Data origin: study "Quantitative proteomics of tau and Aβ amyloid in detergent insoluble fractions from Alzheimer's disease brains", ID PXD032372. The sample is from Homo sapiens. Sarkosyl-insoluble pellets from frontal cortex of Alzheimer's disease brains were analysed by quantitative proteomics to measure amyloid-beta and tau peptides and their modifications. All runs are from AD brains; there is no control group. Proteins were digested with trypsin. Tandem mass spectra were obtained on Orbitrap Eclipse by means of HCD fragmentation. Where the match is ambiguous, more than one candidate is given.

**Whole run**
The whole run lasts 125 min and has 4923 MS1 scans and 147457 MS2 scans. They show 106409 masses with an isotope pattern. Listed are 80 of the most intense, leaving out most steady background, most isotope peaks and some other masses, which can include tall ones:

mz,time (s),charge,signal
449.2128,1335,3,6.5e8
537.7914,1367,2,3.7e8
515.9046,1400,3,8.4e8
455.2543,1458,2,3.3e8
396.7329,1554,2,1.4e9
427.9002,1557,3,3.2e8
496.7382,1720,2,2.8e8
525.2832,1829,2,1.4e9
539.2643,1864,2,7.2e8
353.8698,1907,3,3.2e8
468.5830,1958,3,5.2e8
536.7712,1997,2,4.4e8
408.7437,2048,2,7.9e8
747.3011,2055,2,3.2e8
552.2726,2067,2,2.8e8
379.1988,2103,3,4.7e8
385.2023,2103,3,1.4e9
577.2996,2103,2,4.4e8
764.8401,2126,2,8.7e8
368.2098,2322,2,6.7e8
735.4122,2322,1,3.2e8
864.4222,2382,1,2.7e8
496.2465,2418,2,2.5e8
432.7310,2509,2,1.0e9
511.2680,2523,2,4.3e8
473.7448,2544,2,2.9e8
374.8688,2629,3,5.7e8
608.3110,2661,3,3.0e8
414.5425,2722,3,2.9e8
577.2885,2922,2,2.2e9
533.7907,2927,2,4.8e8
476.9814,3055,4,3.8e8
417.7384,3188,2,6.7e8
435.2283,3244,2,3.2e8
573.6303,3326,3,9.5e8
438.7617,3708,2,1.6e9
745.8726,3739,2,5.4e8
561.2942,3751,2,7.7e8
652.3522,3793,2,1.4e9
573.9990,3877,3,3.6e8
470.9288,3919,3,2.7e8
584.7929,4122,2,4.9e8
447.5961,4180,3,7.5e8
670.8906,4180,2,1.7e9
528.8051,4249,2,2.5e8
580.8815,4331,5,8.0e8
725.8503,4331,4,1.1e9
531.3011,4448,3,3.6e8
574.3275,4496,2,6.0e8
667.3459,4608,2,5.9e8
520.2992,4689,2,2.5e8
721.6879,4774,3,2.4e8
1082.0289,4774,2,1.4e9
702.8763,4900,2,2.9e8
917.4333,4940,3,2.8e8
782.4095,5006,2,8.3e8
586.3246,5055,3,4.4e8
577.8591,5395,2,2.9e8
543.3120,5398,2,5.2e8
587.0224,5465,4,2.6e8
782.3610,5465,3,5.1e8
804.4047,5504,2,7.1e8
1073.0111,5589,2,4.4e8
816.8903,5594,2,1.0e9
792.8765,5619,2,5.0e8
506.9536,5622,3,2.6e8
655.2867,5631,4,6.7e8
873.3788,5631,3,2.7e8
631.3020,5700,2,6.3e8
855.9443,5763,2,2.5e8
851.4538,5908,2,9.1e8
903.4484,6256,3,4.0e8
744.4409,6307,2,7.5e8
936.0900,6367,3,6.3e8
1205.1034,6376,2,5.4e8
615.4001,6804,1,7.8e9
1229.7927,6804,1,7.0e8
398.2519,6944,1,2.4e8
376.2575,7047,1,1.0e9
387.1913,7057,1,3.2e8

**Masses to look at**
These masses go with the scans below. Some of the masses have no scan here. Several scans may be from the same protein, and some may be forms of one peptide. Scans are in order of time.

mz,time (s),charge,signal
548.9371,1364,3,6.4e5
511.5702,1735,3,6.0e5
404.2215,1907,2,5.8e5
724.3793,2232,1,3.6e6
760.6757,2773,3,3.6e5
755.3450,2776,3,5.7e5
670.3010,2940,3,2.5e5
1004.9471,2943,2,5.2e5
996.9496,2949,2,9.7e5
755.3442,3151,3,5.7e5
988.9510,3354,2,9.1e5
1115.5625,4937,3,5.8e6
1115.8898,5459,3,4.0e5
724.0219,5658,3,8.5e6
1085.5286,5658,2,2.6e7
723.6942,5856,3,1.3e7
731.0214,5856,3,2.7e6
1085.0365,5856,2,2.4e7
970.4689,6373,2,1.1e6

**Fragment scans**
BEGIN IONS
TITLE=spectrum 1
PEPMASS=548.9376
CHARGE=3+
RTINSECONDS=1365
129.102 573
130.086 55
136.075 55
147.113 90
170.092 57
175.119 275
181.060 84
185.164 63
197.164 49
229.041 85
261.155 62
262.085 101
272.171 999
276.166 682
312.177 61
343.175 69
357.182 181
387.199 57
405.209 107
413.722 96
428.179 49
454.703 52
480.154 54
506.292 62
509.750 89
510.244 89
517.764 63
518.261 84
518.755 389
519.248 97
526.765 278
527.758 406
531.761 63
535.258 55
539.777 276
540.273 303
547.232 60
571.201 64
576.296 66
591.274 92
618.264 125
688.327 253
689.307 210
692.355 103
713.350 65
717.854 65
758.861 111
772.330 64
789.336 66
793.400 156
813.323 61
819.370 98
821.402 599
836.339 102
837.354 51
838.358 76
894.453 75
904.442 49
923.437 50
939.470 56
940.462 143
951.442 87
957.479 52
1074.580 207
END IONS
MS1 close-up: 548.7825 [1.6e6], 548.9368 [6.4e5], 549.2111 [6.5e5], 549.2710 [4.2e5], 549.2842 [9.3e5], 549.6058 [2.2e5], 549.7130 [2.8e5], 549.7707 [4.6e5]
Possible sequences:
* KSSSSVHLMPQSN(deam)NK (50%)
* KSSSSVHLMPQ(deam)SNNK (30%)
* KSSSSVHLMPQSNN(deam)K (15%)
The fragments leave the site open.
Protein: Calcium/calmodulin-dependent protein kinase type II subunit gamma (CAMK2G, Q13555)
What each peak is, taking the likeliest candidate:
* 129.102 = y1-H2O
* 688.327 = y6
* 357.182 = b7^2+
* 940.462 = b9-NH3
* 758.861 = y14^2+
* 405.209 = b8-NH3^2+
* 819.370 = y7
* 413.722 = b8^2+
* 591.274 = y5
* 147.113 = y1
* 576.296 = b6
* 713.350 = b7
* 261.155 = y2
* 939.470 = b9-H2O
* 130.086 = y1-NH3
* 535.258 = y9^2+
* 957.479 = b9

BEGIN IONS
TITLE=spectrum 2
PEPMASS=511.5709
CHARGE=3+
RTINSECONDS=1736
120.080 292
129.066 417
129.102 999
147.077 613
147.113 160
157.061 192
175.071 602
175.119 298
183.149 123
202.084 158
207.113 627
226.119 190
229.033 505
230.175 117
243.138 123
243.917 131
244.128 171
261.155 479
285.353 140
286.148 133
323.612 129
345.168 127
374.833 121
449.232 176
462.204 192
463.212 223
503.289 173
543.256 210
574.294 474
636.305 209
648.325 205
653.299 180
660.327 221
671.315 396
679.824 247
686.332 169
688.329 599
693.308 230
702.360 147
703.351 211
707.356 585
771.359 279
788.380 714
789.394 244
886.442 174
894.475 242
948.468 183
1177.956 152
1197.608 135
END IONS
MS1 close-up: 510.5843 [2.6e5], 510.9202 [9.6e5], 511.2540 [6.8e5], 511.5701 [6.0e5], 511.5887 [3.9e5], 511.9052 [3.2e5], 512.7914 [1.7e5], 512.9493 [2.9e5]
Possible sequences:
* SSSSVHLM(ox)PQSN(deam)NK (95%)
Protein: Calcium/calmodulin-dependent protein kinase type II subunit gamma (CAMK2G, Q13555)
What each peak is:
* 129.102 = y1-H2O
* 147.077 = a2
* 175.071 = b2
* 688.329 = y6
* 261.155 = y2
* 671.315 = y12-NH3^2+
* 771.359 = y7-CH4SO
* 679.824 = y12^2+
* 463.212 = y4
* 543.256 = y9^2+
* 636.305 = y11^2+
* 157.061 = b2-H2O
* 244.128 = y2-NH3
* 147.113 = y1

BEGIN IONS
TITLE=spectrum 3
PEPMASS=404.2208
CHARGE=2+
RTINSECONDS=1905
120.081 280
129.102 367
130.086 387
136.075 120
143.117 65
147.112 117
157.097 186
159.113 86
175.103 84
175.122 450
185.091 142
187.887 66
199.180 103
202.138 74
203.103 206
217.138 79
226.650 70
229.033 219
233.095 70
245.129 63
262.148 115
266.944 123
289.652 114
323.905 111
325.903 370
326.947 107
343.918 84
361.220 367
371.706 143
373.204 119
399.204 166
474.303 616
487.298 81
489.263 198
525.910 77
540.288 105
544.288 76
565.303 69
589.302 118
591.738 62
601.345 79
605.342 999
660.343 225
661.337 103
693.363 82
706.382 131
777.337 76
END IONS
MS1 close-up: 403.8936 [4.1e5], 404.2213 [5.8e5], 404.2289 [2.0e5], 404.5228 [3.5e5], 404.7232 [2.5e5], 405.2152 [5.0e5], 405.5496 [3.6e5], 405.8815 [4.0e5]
Possible sequences:
* TTMLVSR (99%)
Protein: Calcium/calmodulin-dependent protein kinase type II subunit gamma (CAMK2G, Q13555)
What each peak is:
* 605.342 = y5
* 474.303 = y4
* 175.122 = y1
* 361.220 = y3
* 203.103 = b2
* 185.091 = b2-H2O
* 706.382 = y6
* 262.148 = y2
* 245.129 = y2-NH3

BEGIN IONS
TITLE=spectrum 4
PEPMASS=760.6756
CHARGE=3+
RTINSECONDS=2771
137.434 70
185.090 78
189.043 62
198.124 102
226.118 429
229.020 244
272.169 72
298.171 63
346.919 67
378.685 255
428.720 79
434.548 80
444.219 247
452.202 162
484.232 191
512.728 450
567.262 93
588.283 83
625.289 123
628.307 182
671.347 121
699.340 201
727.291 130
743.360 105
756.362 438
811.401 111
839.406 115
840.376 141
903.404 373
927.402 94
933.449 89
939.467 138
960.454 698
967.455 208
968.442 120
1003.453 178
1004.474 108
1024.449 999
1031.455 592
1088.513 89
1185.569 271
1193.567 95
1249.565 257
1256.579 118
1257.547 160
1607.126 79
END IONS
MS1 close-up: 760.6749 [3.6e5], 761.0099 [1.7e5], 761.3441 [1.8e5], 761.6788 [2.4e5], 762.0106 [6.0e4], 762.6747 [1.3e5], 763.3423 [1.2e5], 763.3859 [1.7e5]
Possible sequences:
* DRTAPSAGM(ox)QPQPSLC(cam)SSAM(ox)R (99%)
Protein: Calcium/calmodulin-dependent protein kinase type II subunit gamma (CAMK2G, Q13555)
What each peak is:
* 1024.449 = y9
* 960.454 = y9-CH4SO
* 1031.455 = b10
* 512.728 = y9^2+
* 756.362 = b8
* 226.118 = internal-QP
* 903.404 = b9
* 1185.569 = y11-CH4SO
* 1249.565 = y11
* 378.685 = b8^2+
* 444.219 = b4
* 967.455 = b10-CH4SO
* 699.340 = b7
* 628.307 = b6
* 452.202 = b9^2+
* 840.376 = y7
* 727.291 = y6
* 625.289 = y11^2+
* 671.347 = a7
* 1256.579 = b12
* 839.406 = b9-CH4SO
* 198.124 = internal-QP-CO
* 927.402 = y8
* 567.262 = y5
* 1088.513 = y10-CH4SO

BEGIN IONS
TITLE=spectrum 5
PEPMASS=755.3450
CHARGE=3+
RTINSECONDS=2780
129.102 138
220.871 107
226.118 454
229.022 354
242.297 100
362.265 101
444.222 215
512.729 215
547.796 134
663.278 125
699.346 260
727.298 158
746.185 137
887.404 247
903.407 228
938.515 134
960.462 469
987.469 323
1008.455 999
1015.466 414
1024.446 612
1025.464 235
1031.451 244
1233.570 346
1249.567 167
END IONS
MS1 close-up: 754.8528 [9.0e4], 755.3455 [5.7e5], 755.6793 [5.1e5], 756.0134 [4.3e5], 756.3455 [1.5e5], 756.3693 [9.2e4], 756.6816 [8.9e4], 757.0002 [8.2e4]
Against scan 4, the neutral mass is about 15.99 Da lighter. The peaks in common include scan 4's b4, b7, y6, y9, y9^2+ and y11. Moved by the same mass: that scan's b9 to 887.404, b10 to 1015.466.
Possible sequences:
* DRTAPSAGMQPQPSLC(cam)SSAM(ox)R (90%)
Protein: Calcium/calmodulin-dependent protein kinase type II subunit gamma (CAMK2G, Q13555)
What each peak is:
* 1024.446 = y9
* 960.462 = y9-CH4SO
* 1015.466 = b10
* 987.469 = a10
* 699.346 = b7
* 887.404 = b9
* 444.222 = b4
* 512.729 = y9^2+
* 1249.567 = y11
* 727.298 = y6

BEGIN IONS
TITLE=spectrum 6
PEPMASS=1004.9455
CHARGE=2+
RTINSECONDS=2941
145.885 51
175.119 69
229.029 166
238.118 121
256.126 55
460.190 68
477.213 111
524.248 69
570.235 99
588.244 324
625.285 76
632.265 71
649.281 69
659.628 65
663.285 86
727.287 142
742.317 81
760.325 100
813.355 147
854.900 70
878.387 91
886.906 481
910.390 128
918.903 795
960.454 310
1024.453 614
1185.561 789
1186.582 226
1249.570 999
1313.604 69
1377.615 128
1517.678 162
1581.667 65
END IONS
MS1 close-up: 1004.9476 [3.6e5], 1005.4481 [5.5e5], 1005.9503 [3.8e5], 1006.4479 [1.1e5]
Against scan 5, the neutral mass is about 255.14 Da lighter. Shared peaks include scan 5's y6, y9 and y11. Shifted by that mass: scan 5's b9 to 632.265 (b7 here), b10 to 760.325 (b8 here).
Possible sequences:
* TAPSAGM(ox)QPQPSLC(cam)SSAM(ox)R (90%)
Protein: Calcium/calmodulin-dependent protein kinase type II subunit gamma (CAMK2G, Q13555)
What each peak is:
* 1249.570 = y11
* 918.903 = y17^2+
* 1185.561 = y11-CH4SO
* 1024.453 = y9
* 886.906 = y17-CH4SO^2+
* 588.244 = internal-PSAGM(ox)Q
* 960.454 = y9-CH4SO
* 1517.678 = y14-CH4SO
* 727.287 = y6
* 1377.615 = y12
* 910.390 = y8-NH3
* 238.118 = internal-APS-H2O
* 760.325 = b8
* 663.285 = y6-CH4SO
* 742.317 = b8-H2O
* 625.285 = y11^2+
* 632.265 = b7
* 175.119 = y1
* 1581.667 = y14
* 256.126 = internal-APS

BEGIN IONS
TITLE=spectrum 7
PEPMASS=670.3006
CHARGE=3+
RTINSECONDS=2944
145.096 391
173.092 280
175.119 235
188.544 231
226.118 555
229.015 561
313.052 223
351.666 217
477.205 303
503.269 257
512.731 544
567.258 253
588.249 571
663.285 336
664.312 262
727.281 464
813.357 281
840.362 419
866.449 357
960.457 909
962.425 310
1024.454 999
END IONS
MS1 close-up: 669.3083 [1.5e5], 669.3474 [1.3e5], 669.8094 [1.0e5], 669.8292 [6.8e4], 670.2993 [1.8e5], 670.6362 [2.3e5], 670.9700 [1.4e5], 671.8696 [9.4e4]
Same neutral mass as scan 6, at another charge and at about the same time. Shared peaks include scan 6's y1, y6 and y9.
Possible sequences:
* TAPSAGM(ox)QPQPSLC(cam)SSAM(ox)R (90%)
Protein: Calcium/calmodulin-dependent protein kinase type II subunit gamma (CAMK2G, Q13555)
What each peak is:
* 1024.454 = y9
* 960.457 = y9-CH4SO
* 588.249 = internal-PSAGM(ox)Q
* 226.118 = internal-QP
* 512.731 = y9^2+
* 727.281 = y6
* 840.362 = y7
* 145.096 = a2
* 663.285 = y6-CH4SO
* 173.092 = b2
* 567.258 = y5
* 175.119 = y1

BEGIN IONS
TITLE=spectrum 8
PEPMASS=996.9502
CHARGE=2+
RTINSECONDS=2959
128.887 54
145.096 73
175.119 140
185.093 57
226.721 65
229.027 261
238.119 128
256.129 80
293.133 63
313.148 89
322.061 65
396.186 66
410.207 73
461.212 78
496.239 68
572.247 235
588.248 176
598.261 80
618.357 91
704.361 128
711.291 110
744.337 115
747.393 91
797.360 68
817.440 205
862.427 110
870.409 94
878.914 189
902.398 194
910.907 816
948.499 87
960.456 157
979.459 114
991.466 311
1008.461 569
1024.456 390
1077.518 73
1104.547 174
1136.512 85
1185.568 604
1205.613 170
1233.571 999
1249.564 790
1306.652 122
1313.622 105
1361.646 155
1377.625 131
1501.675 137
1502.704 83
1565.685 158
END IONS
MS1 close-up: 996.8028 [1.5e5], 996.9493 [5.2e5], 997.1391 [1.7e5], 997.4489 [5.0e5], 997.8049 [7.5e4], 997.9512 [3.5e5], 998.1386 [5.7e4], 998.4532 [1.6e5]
Possible sequences:
* TAPSAGMQPQPSLC(cam)SSAM(ox)R (45%)
* TAPSAGM(ox)QPQPSLC(cam)SSAMR (40%)
The fragments leave the site open.
Protein: Calcium/calmodulin-dependent protein kinase type II subunit gamma (CAMK2G, Q13555)
What each peak is, taking the likeliest candidate:
* 910.907 = y17^2+
* 1249.564 = y11
* 1185.568 = y11-CH4SO
* 1024.456 = y9
* 572.247 = internal-PSAGMQ
* 902.398 = y17-NH3^2+
* 878.914 = y17-CH4SO^2+
* 1565.685 = y14
* 960.456 = y9-CH4SO
* 175.119 = y1
* 1377.625 = y12
* 238.119 = internal-APS-H2O
* 744.337 = b8
* 1313.622 = y12-CH4SO
* 313.148 = internal-QPS
* 1136.512 = b12-NH3
* 598.261 = b7-H2O
* 256.129 = internal-APS
* 145.096 = a2
* 410.207 = b5-H2O

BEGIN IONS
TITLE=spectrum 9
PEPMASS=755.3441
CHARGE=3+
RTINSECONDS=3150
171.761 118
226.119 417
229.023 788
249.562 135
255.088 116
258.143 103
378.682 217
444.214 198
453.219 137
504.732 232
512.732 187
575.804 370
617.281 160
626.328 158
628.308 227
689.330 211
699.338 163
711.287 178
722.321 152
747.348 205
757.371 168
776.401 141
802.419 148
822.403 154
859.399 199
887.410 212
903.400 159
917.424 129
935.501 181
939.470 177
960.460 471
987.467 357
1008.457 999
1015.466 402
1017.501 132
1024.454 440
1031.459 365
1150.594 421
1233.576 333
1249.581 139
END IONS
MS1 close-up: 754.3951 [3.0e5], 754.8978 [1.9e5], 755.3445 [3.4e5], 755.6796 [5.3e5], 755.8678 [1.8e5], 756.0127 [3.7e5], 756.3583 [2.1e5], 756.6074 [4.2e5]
Compared with scan 4, the neutral mass is about 15.99 Da lighter. Shared peaks include that scan's b4, b6, b7, b8^2+, b9 and b10. Moved by the same mass, divided by the ion's charge: scan 4's y6 to 711.287, y9 to 1008.457, y9^2+ to 504.732, y11 to 1233.576, y11^2+ to 617.281.
Possible sequences:
* DRTAPSAGM(ox)QPQPSLC(cam)SSAMR (90%)
Protein: Calcium/calmodulin-dependent protein kinase type II subunit gamma (CAMK2G, Q13555)
What each peak is:
* 1008.457 = y9
* 1031.459 = b10
* 1233.576 = y11
* 504.732 = y9^2+
* 628.308 = b6
* 378.682 = b8^2+
* 444.214 = b4
* 711.287 = y6
* 699.338 = b7
* 617.281 = y11^2+
* 903.400 = b9

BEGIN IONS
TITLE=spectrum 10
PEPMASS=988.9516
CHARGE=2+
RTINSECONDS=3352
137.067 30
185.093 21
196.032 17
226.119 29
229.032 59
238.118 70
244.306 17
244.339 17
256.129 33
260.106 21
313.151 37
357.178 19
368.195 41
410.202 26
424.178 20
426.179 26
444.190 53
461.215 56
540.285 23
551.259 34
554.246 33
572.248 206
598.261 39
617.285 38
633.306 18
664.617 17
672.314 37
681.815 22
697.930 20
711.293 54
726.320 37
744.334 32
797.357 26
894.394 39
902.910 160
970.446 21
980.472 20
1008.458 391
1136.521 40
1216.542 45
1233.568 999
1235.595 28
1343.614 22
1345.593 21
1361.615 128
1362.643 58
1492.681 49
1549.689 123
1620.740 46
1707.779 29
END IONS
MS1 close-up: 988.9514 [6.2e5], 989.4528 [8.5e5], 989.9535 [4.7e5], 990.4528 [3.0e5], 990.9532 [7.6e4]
Against scan 9, this peptide measures about 287.12 Da lighter. Recurring here: that scan's y6, y9, y11 and y11^2+. Shifted by that mass: scan 9's b10 to 744.334 (b8 here).
Possible sequences:
* TAPSAGMQPQPSLC(cam)SSAMR (99%)
Protein: Calcium/calmodulin-dependent protein kinase type II subunit gamma (CAMK2G, Q13555)
What each peak is:
* 1233.568 = y11
* 1008.458 = y9
* 572.248 = internal-PSAGMQ
* 902.910 = y17^2+
* 1361.615 = y12
* 1549.689 = y14
* 238.118 = internal-APS-H2O
* 711.293 = y6
* 444.190 = internal-PSAGM
* 1492.681 = y13
* 1620.740 = y15
* 1216.542 = y11-NH3
* 1136.521 = y10
* 598.261 = b7-H2O
* 894.394 = y8-NH3
* 617.285 = y11^2+
* 672.314 = y12-H2O^2+
* 726.320 = b8-H2O
* 313.151 = internal-QPS
* 551.259 = y5
* 256.129 = internal-APS
* 744.334 = b8
* 1707.779 = y16
* 226.119 = internal-QP
* 410.202 = b5-H2O
* 1343.614 = y12-H2O
* 260.106 = internal-MQ
* 185.093 = internal-PS
* 357.178 = b4

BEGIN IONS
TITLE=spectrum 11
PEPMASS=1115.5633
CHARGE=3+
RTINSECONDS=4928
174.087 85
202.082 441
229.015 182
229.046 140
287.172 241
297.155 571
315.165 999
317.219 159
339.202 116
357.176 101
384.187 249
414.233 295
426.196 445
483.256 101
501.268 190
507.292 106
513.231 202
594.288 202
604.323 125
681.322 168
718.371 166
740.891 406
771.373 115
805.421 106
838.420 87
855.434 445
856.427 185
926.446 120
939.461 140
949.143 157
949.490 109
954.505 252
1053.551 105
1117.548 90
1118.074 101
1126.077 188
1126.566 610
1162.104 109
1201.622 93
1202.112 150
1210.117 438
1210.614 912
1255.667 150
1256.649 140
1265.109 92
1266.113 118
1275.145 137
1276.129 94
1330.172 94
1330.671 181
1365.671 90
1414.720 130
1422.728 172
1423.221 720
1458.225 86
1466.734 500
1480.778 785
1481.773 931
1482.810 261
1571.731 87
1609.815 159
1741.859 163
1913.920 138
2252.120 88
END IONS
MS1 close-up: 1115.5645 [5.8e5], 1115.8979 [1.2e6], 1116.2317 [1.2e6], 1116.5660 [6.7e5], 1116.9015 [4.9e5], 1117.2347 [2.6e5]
Possible sequences:
* NSLVSPAQEPAPLQTAMEPQTTVVHNATDGIK (90%)
Protein: Calcium/calmodulin-dependent protein kinase type II subunit gamma (CAMK2G, Q13555)
What each peak is:
* 315.165 = b3
* 1481.773 = y14 isotope
* 1210.614 = y23^2+ isotope
* 1480.778 = y14
* 297.155 = b3-H2O
* 426.196 = internal-PAQE
* 855.434 = y8
* 202.082 = b2
* 1210.117 = y23^2+
* 740.891 = y14^2+
* 414.233 = b4
* 954.505 = y9
* 384.187 = internal-SPAQ
* 287.172 = a3
* 594.288 = internal-PAQEPA
* 501.268 = b5
* 1126.077 = y21^2+
* 1330.671 = y25-NH3^2+ isotope
* 1422.728 = y27^2+
* 718.371 = y7
* 317.219 = y3
* 1609.815 = y15
* 1255.667 = y12
* 1414.720 = b14-H2O
* 604.323 = y6
* 926.446 = b9
* 1266.113 = y24-NH3^2+
* 339.202 = internal-PLQ
* 507.292 = internal-PAPLQ
* 805.421 = y15^2+
* 1053.551 = y10
* 483.256 = b5-H2O
* 1330.172 = y25-NH3^2+
* 1201.622 = y23-NH3^2+
* 1117.548 = y21-NH3^2+
* 1365.671 = y26-NH3^2+
* 838.420 = y8-NH3
* 174.087 = a2

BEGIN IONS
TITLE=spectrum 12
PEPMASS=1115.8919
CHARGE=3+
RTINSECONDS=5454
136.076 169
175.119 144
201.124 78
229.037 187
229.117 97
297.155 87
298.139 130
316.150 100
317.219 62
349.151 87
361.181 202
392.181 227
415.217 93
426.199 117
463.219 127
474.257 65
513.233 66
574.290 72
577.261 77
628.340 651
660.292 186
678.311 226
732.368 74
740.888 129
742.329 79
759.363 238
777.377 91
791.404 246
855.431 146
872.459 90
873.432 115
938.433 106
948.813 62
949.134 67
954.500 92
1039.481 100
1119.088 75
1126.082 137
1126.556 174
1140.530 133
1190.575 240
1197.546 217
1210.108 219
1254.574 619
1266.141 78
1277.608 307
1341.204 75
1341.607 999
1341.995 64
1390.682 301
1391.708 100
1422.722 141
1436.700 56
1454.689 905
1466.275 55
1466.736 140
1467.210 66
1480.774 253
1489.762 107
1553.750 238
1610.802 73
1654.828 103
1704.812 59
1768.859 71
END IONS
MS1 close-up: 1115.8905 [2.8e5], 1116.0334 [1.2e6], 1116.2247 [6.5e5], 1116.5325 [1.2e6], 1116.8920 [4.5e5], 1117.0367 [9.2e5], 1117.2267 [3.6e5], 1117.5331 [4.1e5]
Against scan 11, the neutral mass is about 0.99 Da heavier. The peaks in common include that scan's y3, y8, y9, y14, y14^2+, y21^2+, y23^2+ and y27^2+. Moved by the same mass: scan 11's b3 to 316.150, b4 to 415.217.
Possible sequences:
* N(deam)SLVSPAQEPAPLQTAMEPQTTVVHNATDGIK (85%)
Protein: Calcium/calmodulin-dependent protein kinase type II subunit gamma (CAMK2G, Q13555)
What each peak is:
* 628.340 = y12^2+
* 1480.774 = y14
* 1210.108 = y23^2+
* 855.431 = y8
* 1422.722 = y27^2+
* 1126.082 = y21^2+
* 298.139 = b3-H2O
* 740.888 = y14^2+
* 426.199 = internal-PAQE
* 316.150 = b3
* 415.217 = b4
* 954.500 = y9
* 297.155 = internal-PAQ
* 1266.141 = y24-NH3^2+
* 732.368 = y14-NH3^2+
* 317.219 = y3

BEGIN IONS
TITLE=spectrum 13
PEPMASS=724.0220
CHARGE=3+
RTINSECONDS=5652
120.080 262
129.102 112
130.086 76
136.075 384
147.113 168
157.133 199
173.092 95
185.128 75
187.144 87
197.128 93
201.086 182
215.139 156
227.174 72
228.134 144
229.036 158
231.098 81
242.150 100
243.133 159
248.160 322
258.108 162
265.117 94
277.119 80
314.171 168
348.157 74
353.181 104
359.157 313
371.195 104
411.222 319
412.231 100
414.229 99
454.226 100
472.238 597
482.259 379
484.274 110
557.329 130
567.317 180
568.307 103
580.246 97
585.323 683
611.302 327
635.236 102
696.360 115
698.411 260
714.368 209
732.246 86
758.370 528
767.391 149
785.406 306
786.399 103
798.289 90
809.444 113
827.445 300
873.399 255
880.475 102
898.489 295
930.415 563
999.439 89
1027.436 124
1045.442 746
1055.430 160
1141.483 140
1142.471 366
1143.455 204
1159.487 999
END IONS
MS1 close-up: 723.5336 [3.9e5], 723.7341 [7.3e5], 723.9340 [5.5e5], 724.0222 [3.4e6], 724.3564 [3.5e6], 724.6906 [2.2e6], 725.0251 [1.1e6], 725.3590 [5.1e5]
Possible sequences:
* ITEQLIEAINN(deam)GDFEAYTK (98%)
Protein: Calcium/calmodulin-dependent protein kinase type II subunit gamma (CAMK2G, Q13555)
What each peak is:
* 1159.487 = y10
* 1045.442 = y9
* 585.323 = b5
* 472.238 = b4
* 930.415 = y8
* 758.370 = y6
* 136.075 = immonium Y
* 482.259 = y4
* 1142.471 = y10-NH3
* 611.302 = y5
* 248.160 = y2
* 411.222 = y3
* 359.157 = internal-TEQ
* 827.445 = b7
* 898.489 = b8
* 120.080 = immonium F
* 698.411 = b6
* 873.399 = y7
* 157.133 = internal-AI-CO
* 201.086 = internal-EA
* 567.317 = b5-H2O
* 314.171 = internal-IEA
* 147.113 = y1
* 258.108 = internal-EQ
* 243.133 = internal-IE
* 215.139 = b2
* 228.134 = internal-IN
* 1141.483 = y10-H2O
* 557.329 = a5
* 1027.436 = y9-H2O
* 809.444 = b7-H2O
* 129.102 = y1-H2O
* 484.274 = internal-EQLI
* 880.475 = b8-H2O
* 242.150 = internal-QL
* 454.226 = b4-H2O
* 580.246 = y10^2+
* 173.092 = internal-EA-CO
* 265.117 = internal-YT
* 197.128 = b2-H2O
* 187.144 = a2
* 231.098 = internal-TE
* 277.119 = internal-FE
* 130.086 = y1-NH3
* 185.128 = internal-AI
* 348.157 = internal-FEA
* 227.174 = internal-LI

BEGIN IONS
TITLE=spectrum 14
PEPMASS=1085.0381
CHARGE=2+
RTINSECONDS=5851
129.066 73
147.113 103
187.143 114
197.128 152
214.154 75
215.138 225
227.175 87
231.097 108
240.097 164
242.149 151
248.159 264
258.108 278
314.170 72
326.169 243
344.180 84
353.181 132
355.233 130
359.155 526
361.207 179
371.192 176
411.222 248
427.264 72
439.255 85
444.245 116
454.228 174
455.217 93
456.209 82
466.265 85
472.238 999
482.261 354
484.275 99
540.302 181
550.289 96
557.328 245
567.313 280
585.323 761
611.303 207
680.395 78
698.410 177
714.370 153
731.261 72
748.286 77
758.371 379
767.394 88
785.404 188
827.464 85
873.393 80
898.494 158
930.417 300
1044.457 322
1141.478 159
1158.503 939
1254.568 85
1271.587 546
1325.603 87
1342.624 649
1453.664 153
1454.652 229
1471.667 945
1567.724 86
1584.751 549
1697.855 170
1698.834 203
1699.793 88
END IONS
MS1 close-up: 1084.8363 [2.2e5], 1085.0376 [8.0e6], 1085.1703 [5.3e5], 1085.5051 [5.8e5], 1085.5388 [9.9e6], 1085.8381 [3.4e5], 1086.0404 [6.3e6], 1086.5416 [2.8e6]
Against scan 13, the neutral mass is about 0.98 Da lighter. Shared peaks include scan 13's y1, y2, y3, y4, y5, y6, y7 and y8. Moved by the same mass: that scan's y9 to 1044.457, y10 to 1158.503.
Possible sequences:
* ITEQLIEAINNGDFEAYTK (99%)
Protein: Calcium/calmodulin-dependent protein kinase type II subunit gamma (CAMK2G, Q13555)
What each peak is:
* 472.238 = b4
* 1471.667 = y13
* 1158.503 = y10
* 585.323 = b5
* 1342.624 = y12
* 1584.751 = y14
* 1271.587 = y11
* 359.155 = internal-TEQ
* 758.371 = y6
* 482.261 = y4
* 1044.457 = y9
* 930.417 = y8
* 567.313 = b5-H2O
* 258.108 = internal-EQ
* 248.159 = y2
* 411.222 = y3
* 557.328 = a5
* 326.169 = b3-H2O
* 1454.652 = y13-NH3
* 215.138 = b2
* 611.303 = y5
* 698.410 = b6
* 371.192 = internal-EQL
* 454.228 = b4-H2O
* 240.097 = internal-EQ-H2O
* 1141.478 = y10-NH3
* 898.494 = b8
* 1453.664 = y13-H2O
* 197.128 = b2-H2O
* 242.149 = internal-QL
* 353.181 = internal-EQL-H2O
* 355.233 = internal-QLI
* 444.245 = a4
* 187.143 = a2
* 231.097 = internal-TE
* 147.113 = y1
* 484.275 = internal-EQLI
* 455.217 = b4-NH3
* 1325.603 = y12-NH3
* 227.175 = internal-LI
* 1567.724 = y14-NH3
* 1254.568 = y11-NH3
* 344.180 = b3
* 873.393 = y7
* 680.395 = b6-H2O
* 214.154 = internal-QL-CO
* 314.170 = internal-IEA

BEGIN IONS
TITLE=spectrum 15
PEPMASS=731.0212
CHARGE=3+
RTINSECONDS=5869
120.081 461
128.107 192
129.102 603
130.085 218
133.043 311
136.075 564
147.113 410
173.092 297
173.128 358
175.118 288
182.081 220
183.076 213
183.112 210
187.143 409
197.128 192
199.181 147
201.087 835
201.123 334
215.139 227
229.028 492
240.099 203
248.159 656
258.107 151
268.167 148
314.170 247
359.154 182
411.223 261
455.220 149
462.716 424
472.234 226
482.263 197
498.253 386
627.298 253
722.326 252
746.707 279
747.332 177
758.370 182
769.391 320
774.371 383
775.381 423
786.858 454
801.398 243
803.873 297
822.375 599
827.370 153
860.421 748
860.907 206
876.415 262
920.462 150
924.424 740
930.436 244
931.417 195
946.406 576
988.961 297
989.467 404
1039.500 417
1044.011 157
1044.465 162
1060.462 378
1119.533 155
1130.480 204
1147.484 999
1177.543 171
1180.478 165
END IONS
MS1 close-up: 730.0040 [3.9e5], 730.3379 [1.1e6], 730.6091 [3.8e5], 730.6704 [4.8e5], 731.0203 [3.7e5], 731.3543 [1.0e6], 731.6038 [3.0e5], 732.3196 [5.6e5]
Relative to scan 14, this peptide measures about 21.98 Da heavier. Shared peaks include scan 14's b4, y1, y2, y3, y4, y6, y8 and y9. Moved by the same mass: that scan's b8 to 920.462.
Possible sequences:
* ITEQLIEAINNGDFEAYTK, carrying a sodium ion in place of a proton (+21.982 Da) at an undetermined site (90%)
Protein: Calcium/calmodulin-dependent protein kinase type II subunit gamma (CAMK2G, Q13555)
What each peak is:
* 860.421 = y15^2+
* 248.159 = y2
* 129.102 = y1-H2O
* 136.075 = immonium Y
* 120.081 = immonium F
* 1039.500 = y18^2+
* 147.113 = y1
* 187.143 = a2
* 989.467 = y17^2+ isotope
* 803.873 = y14^2+
* 988.961 = y17^2+
* 411.223 = y3
* 627.298 = y11-H2O^2+
* 930.436 = y8
* 215.139 = b2
* 472.234 = b4
* 130.085 = y1-NH3
* 482.263 = y4
* 197.128 = b2-H2O
* 758.370 = y6
* 359.154 = internal-TEQ
* 747.332 = y13^2+
* 1044.465 = y9
* 920.462 = b8
* 455.220 = b4-NH3

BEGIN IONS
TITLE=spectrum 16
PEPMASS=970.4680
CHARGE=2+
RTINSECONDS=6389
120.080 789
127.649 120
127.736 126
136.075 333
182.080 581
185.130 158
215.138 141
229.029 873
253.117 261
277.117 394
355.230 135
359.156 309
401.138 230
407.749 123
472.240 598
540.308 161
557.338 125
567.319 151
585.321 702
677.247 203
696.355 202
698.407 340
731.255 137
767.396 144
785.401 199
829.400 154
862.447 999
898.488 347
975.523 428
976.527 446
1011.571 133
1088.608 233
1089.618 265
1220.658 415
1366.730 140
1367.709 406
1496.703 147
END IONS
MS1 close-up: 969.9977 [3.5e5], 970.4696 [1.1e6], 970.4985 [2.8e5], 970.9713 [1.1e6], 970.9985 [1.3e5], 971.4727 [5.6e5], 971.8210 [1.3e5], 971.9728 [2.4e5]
Relative to scan 14, this peptide measures about 229.14 Da lighter. The peaks in common include scan 14's b2, b4, b5, b6 and b8. Moved by the same mass: that scan's y3 to 182.080 (y1 here), y4 to 253.117 (y2 here).
Possible sequences:
* ITEQLIEAINNGDFEAY (99%)
Protein: Calcium/calmodulin-dependent protein kinase type II subunit gamma (CAMK2G, Q13555)
What each peak is:
* 120.080 = immonium F
* 585.321 = b5
* 472.240 = b4
* 182.080 = y1
* 898.488 = b8
* 698.407 = b6
* 136.075 = immonium Y
* 359.156 = internal-TEQ
* 253.117 = y2
* 401.138 = internal-NNGD
* 567.319 = b5-H2O
* 215.138 = b2
* 355.230 = internal-QLI
* 1011.571 = b9

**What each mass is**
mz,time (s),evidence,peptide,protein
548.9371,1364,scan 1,KSSSSVHLMPQSN(deam)NK (site uncertain),CAMK2G
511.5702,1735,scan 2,SSSSVHLM(ox)PQSN(deam)NK,CAMK2G
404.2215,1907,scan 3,TTMLVSR,CAMK2G
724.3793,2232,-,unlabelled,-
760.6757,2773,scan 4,DRTAPSAGM(ox)QPQPSLC(cam)SSAM(ox)R,CAMK2G
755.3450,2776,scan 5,DRTAPSAGMQPQPSLC(cam)SSAM(ox)R,CAMK2G
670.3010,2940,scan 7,TAPSAGM(ox)QPQPSLC(cam)SSAM(ox)R,CAMK2G
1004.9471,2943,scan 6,TAPSAGM(ox)QPQPSLC(cam)SSAM(ox)R,CAMK2G
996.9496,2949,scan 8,TAPSAGMQPQPSLC(cam)SSAM(ox)R (site uncertain),CAMK2G
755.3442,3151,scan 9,DRTAPSAGM(ox)QPQPSLC(cam)SSAMR,CAMK2G
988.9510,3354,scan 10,TAPSAGMQPQPSLC(cam)SSAMR,CAMK2G
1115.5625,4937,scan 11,NSLVSPAQEPAPLQTAMEPQTTVVHNATDGIK,CAMK2G
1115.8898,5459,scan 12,N(deam)SLVSPAQEPAPLQTAMEPQTTVVHNATDGIK,CAMK2G
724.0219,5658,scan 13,ITEQLIEAINN(deam)GDFEAYTK,CAMK2G
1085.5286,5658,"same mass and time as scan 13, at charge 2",ITEQLIEAINN(deam)GDFEAYTK,CAMK2G
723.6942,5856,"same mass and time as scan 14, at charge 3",ITEQLIEAINNGDFEAYTK,CAMK2G
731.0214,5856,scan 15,"ITEQLIEAINNGDFEAYTK plus a sodium ion in place of a proton (+21.982 Da), site not determined",CAMK2G
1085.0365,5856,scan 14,ITEQLIEAINNGDFEAYTK,CAMK2G
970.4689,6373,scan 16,ITEQLIEAINNGDFEAY,CAMK2G

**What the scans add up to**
- Scans 1, 2, 3, 4, 5, 6, 7, 8, 9, 10, 11, 12, 13, 14, 15 and 16: 8 peptides of Calcium/calmodulin-dependent protein kinase type II subunit gamma (CAMK2G, Q13555). These scans cover residues 306-312, 333-379, 406-426 and 433-451 of its 558 residues.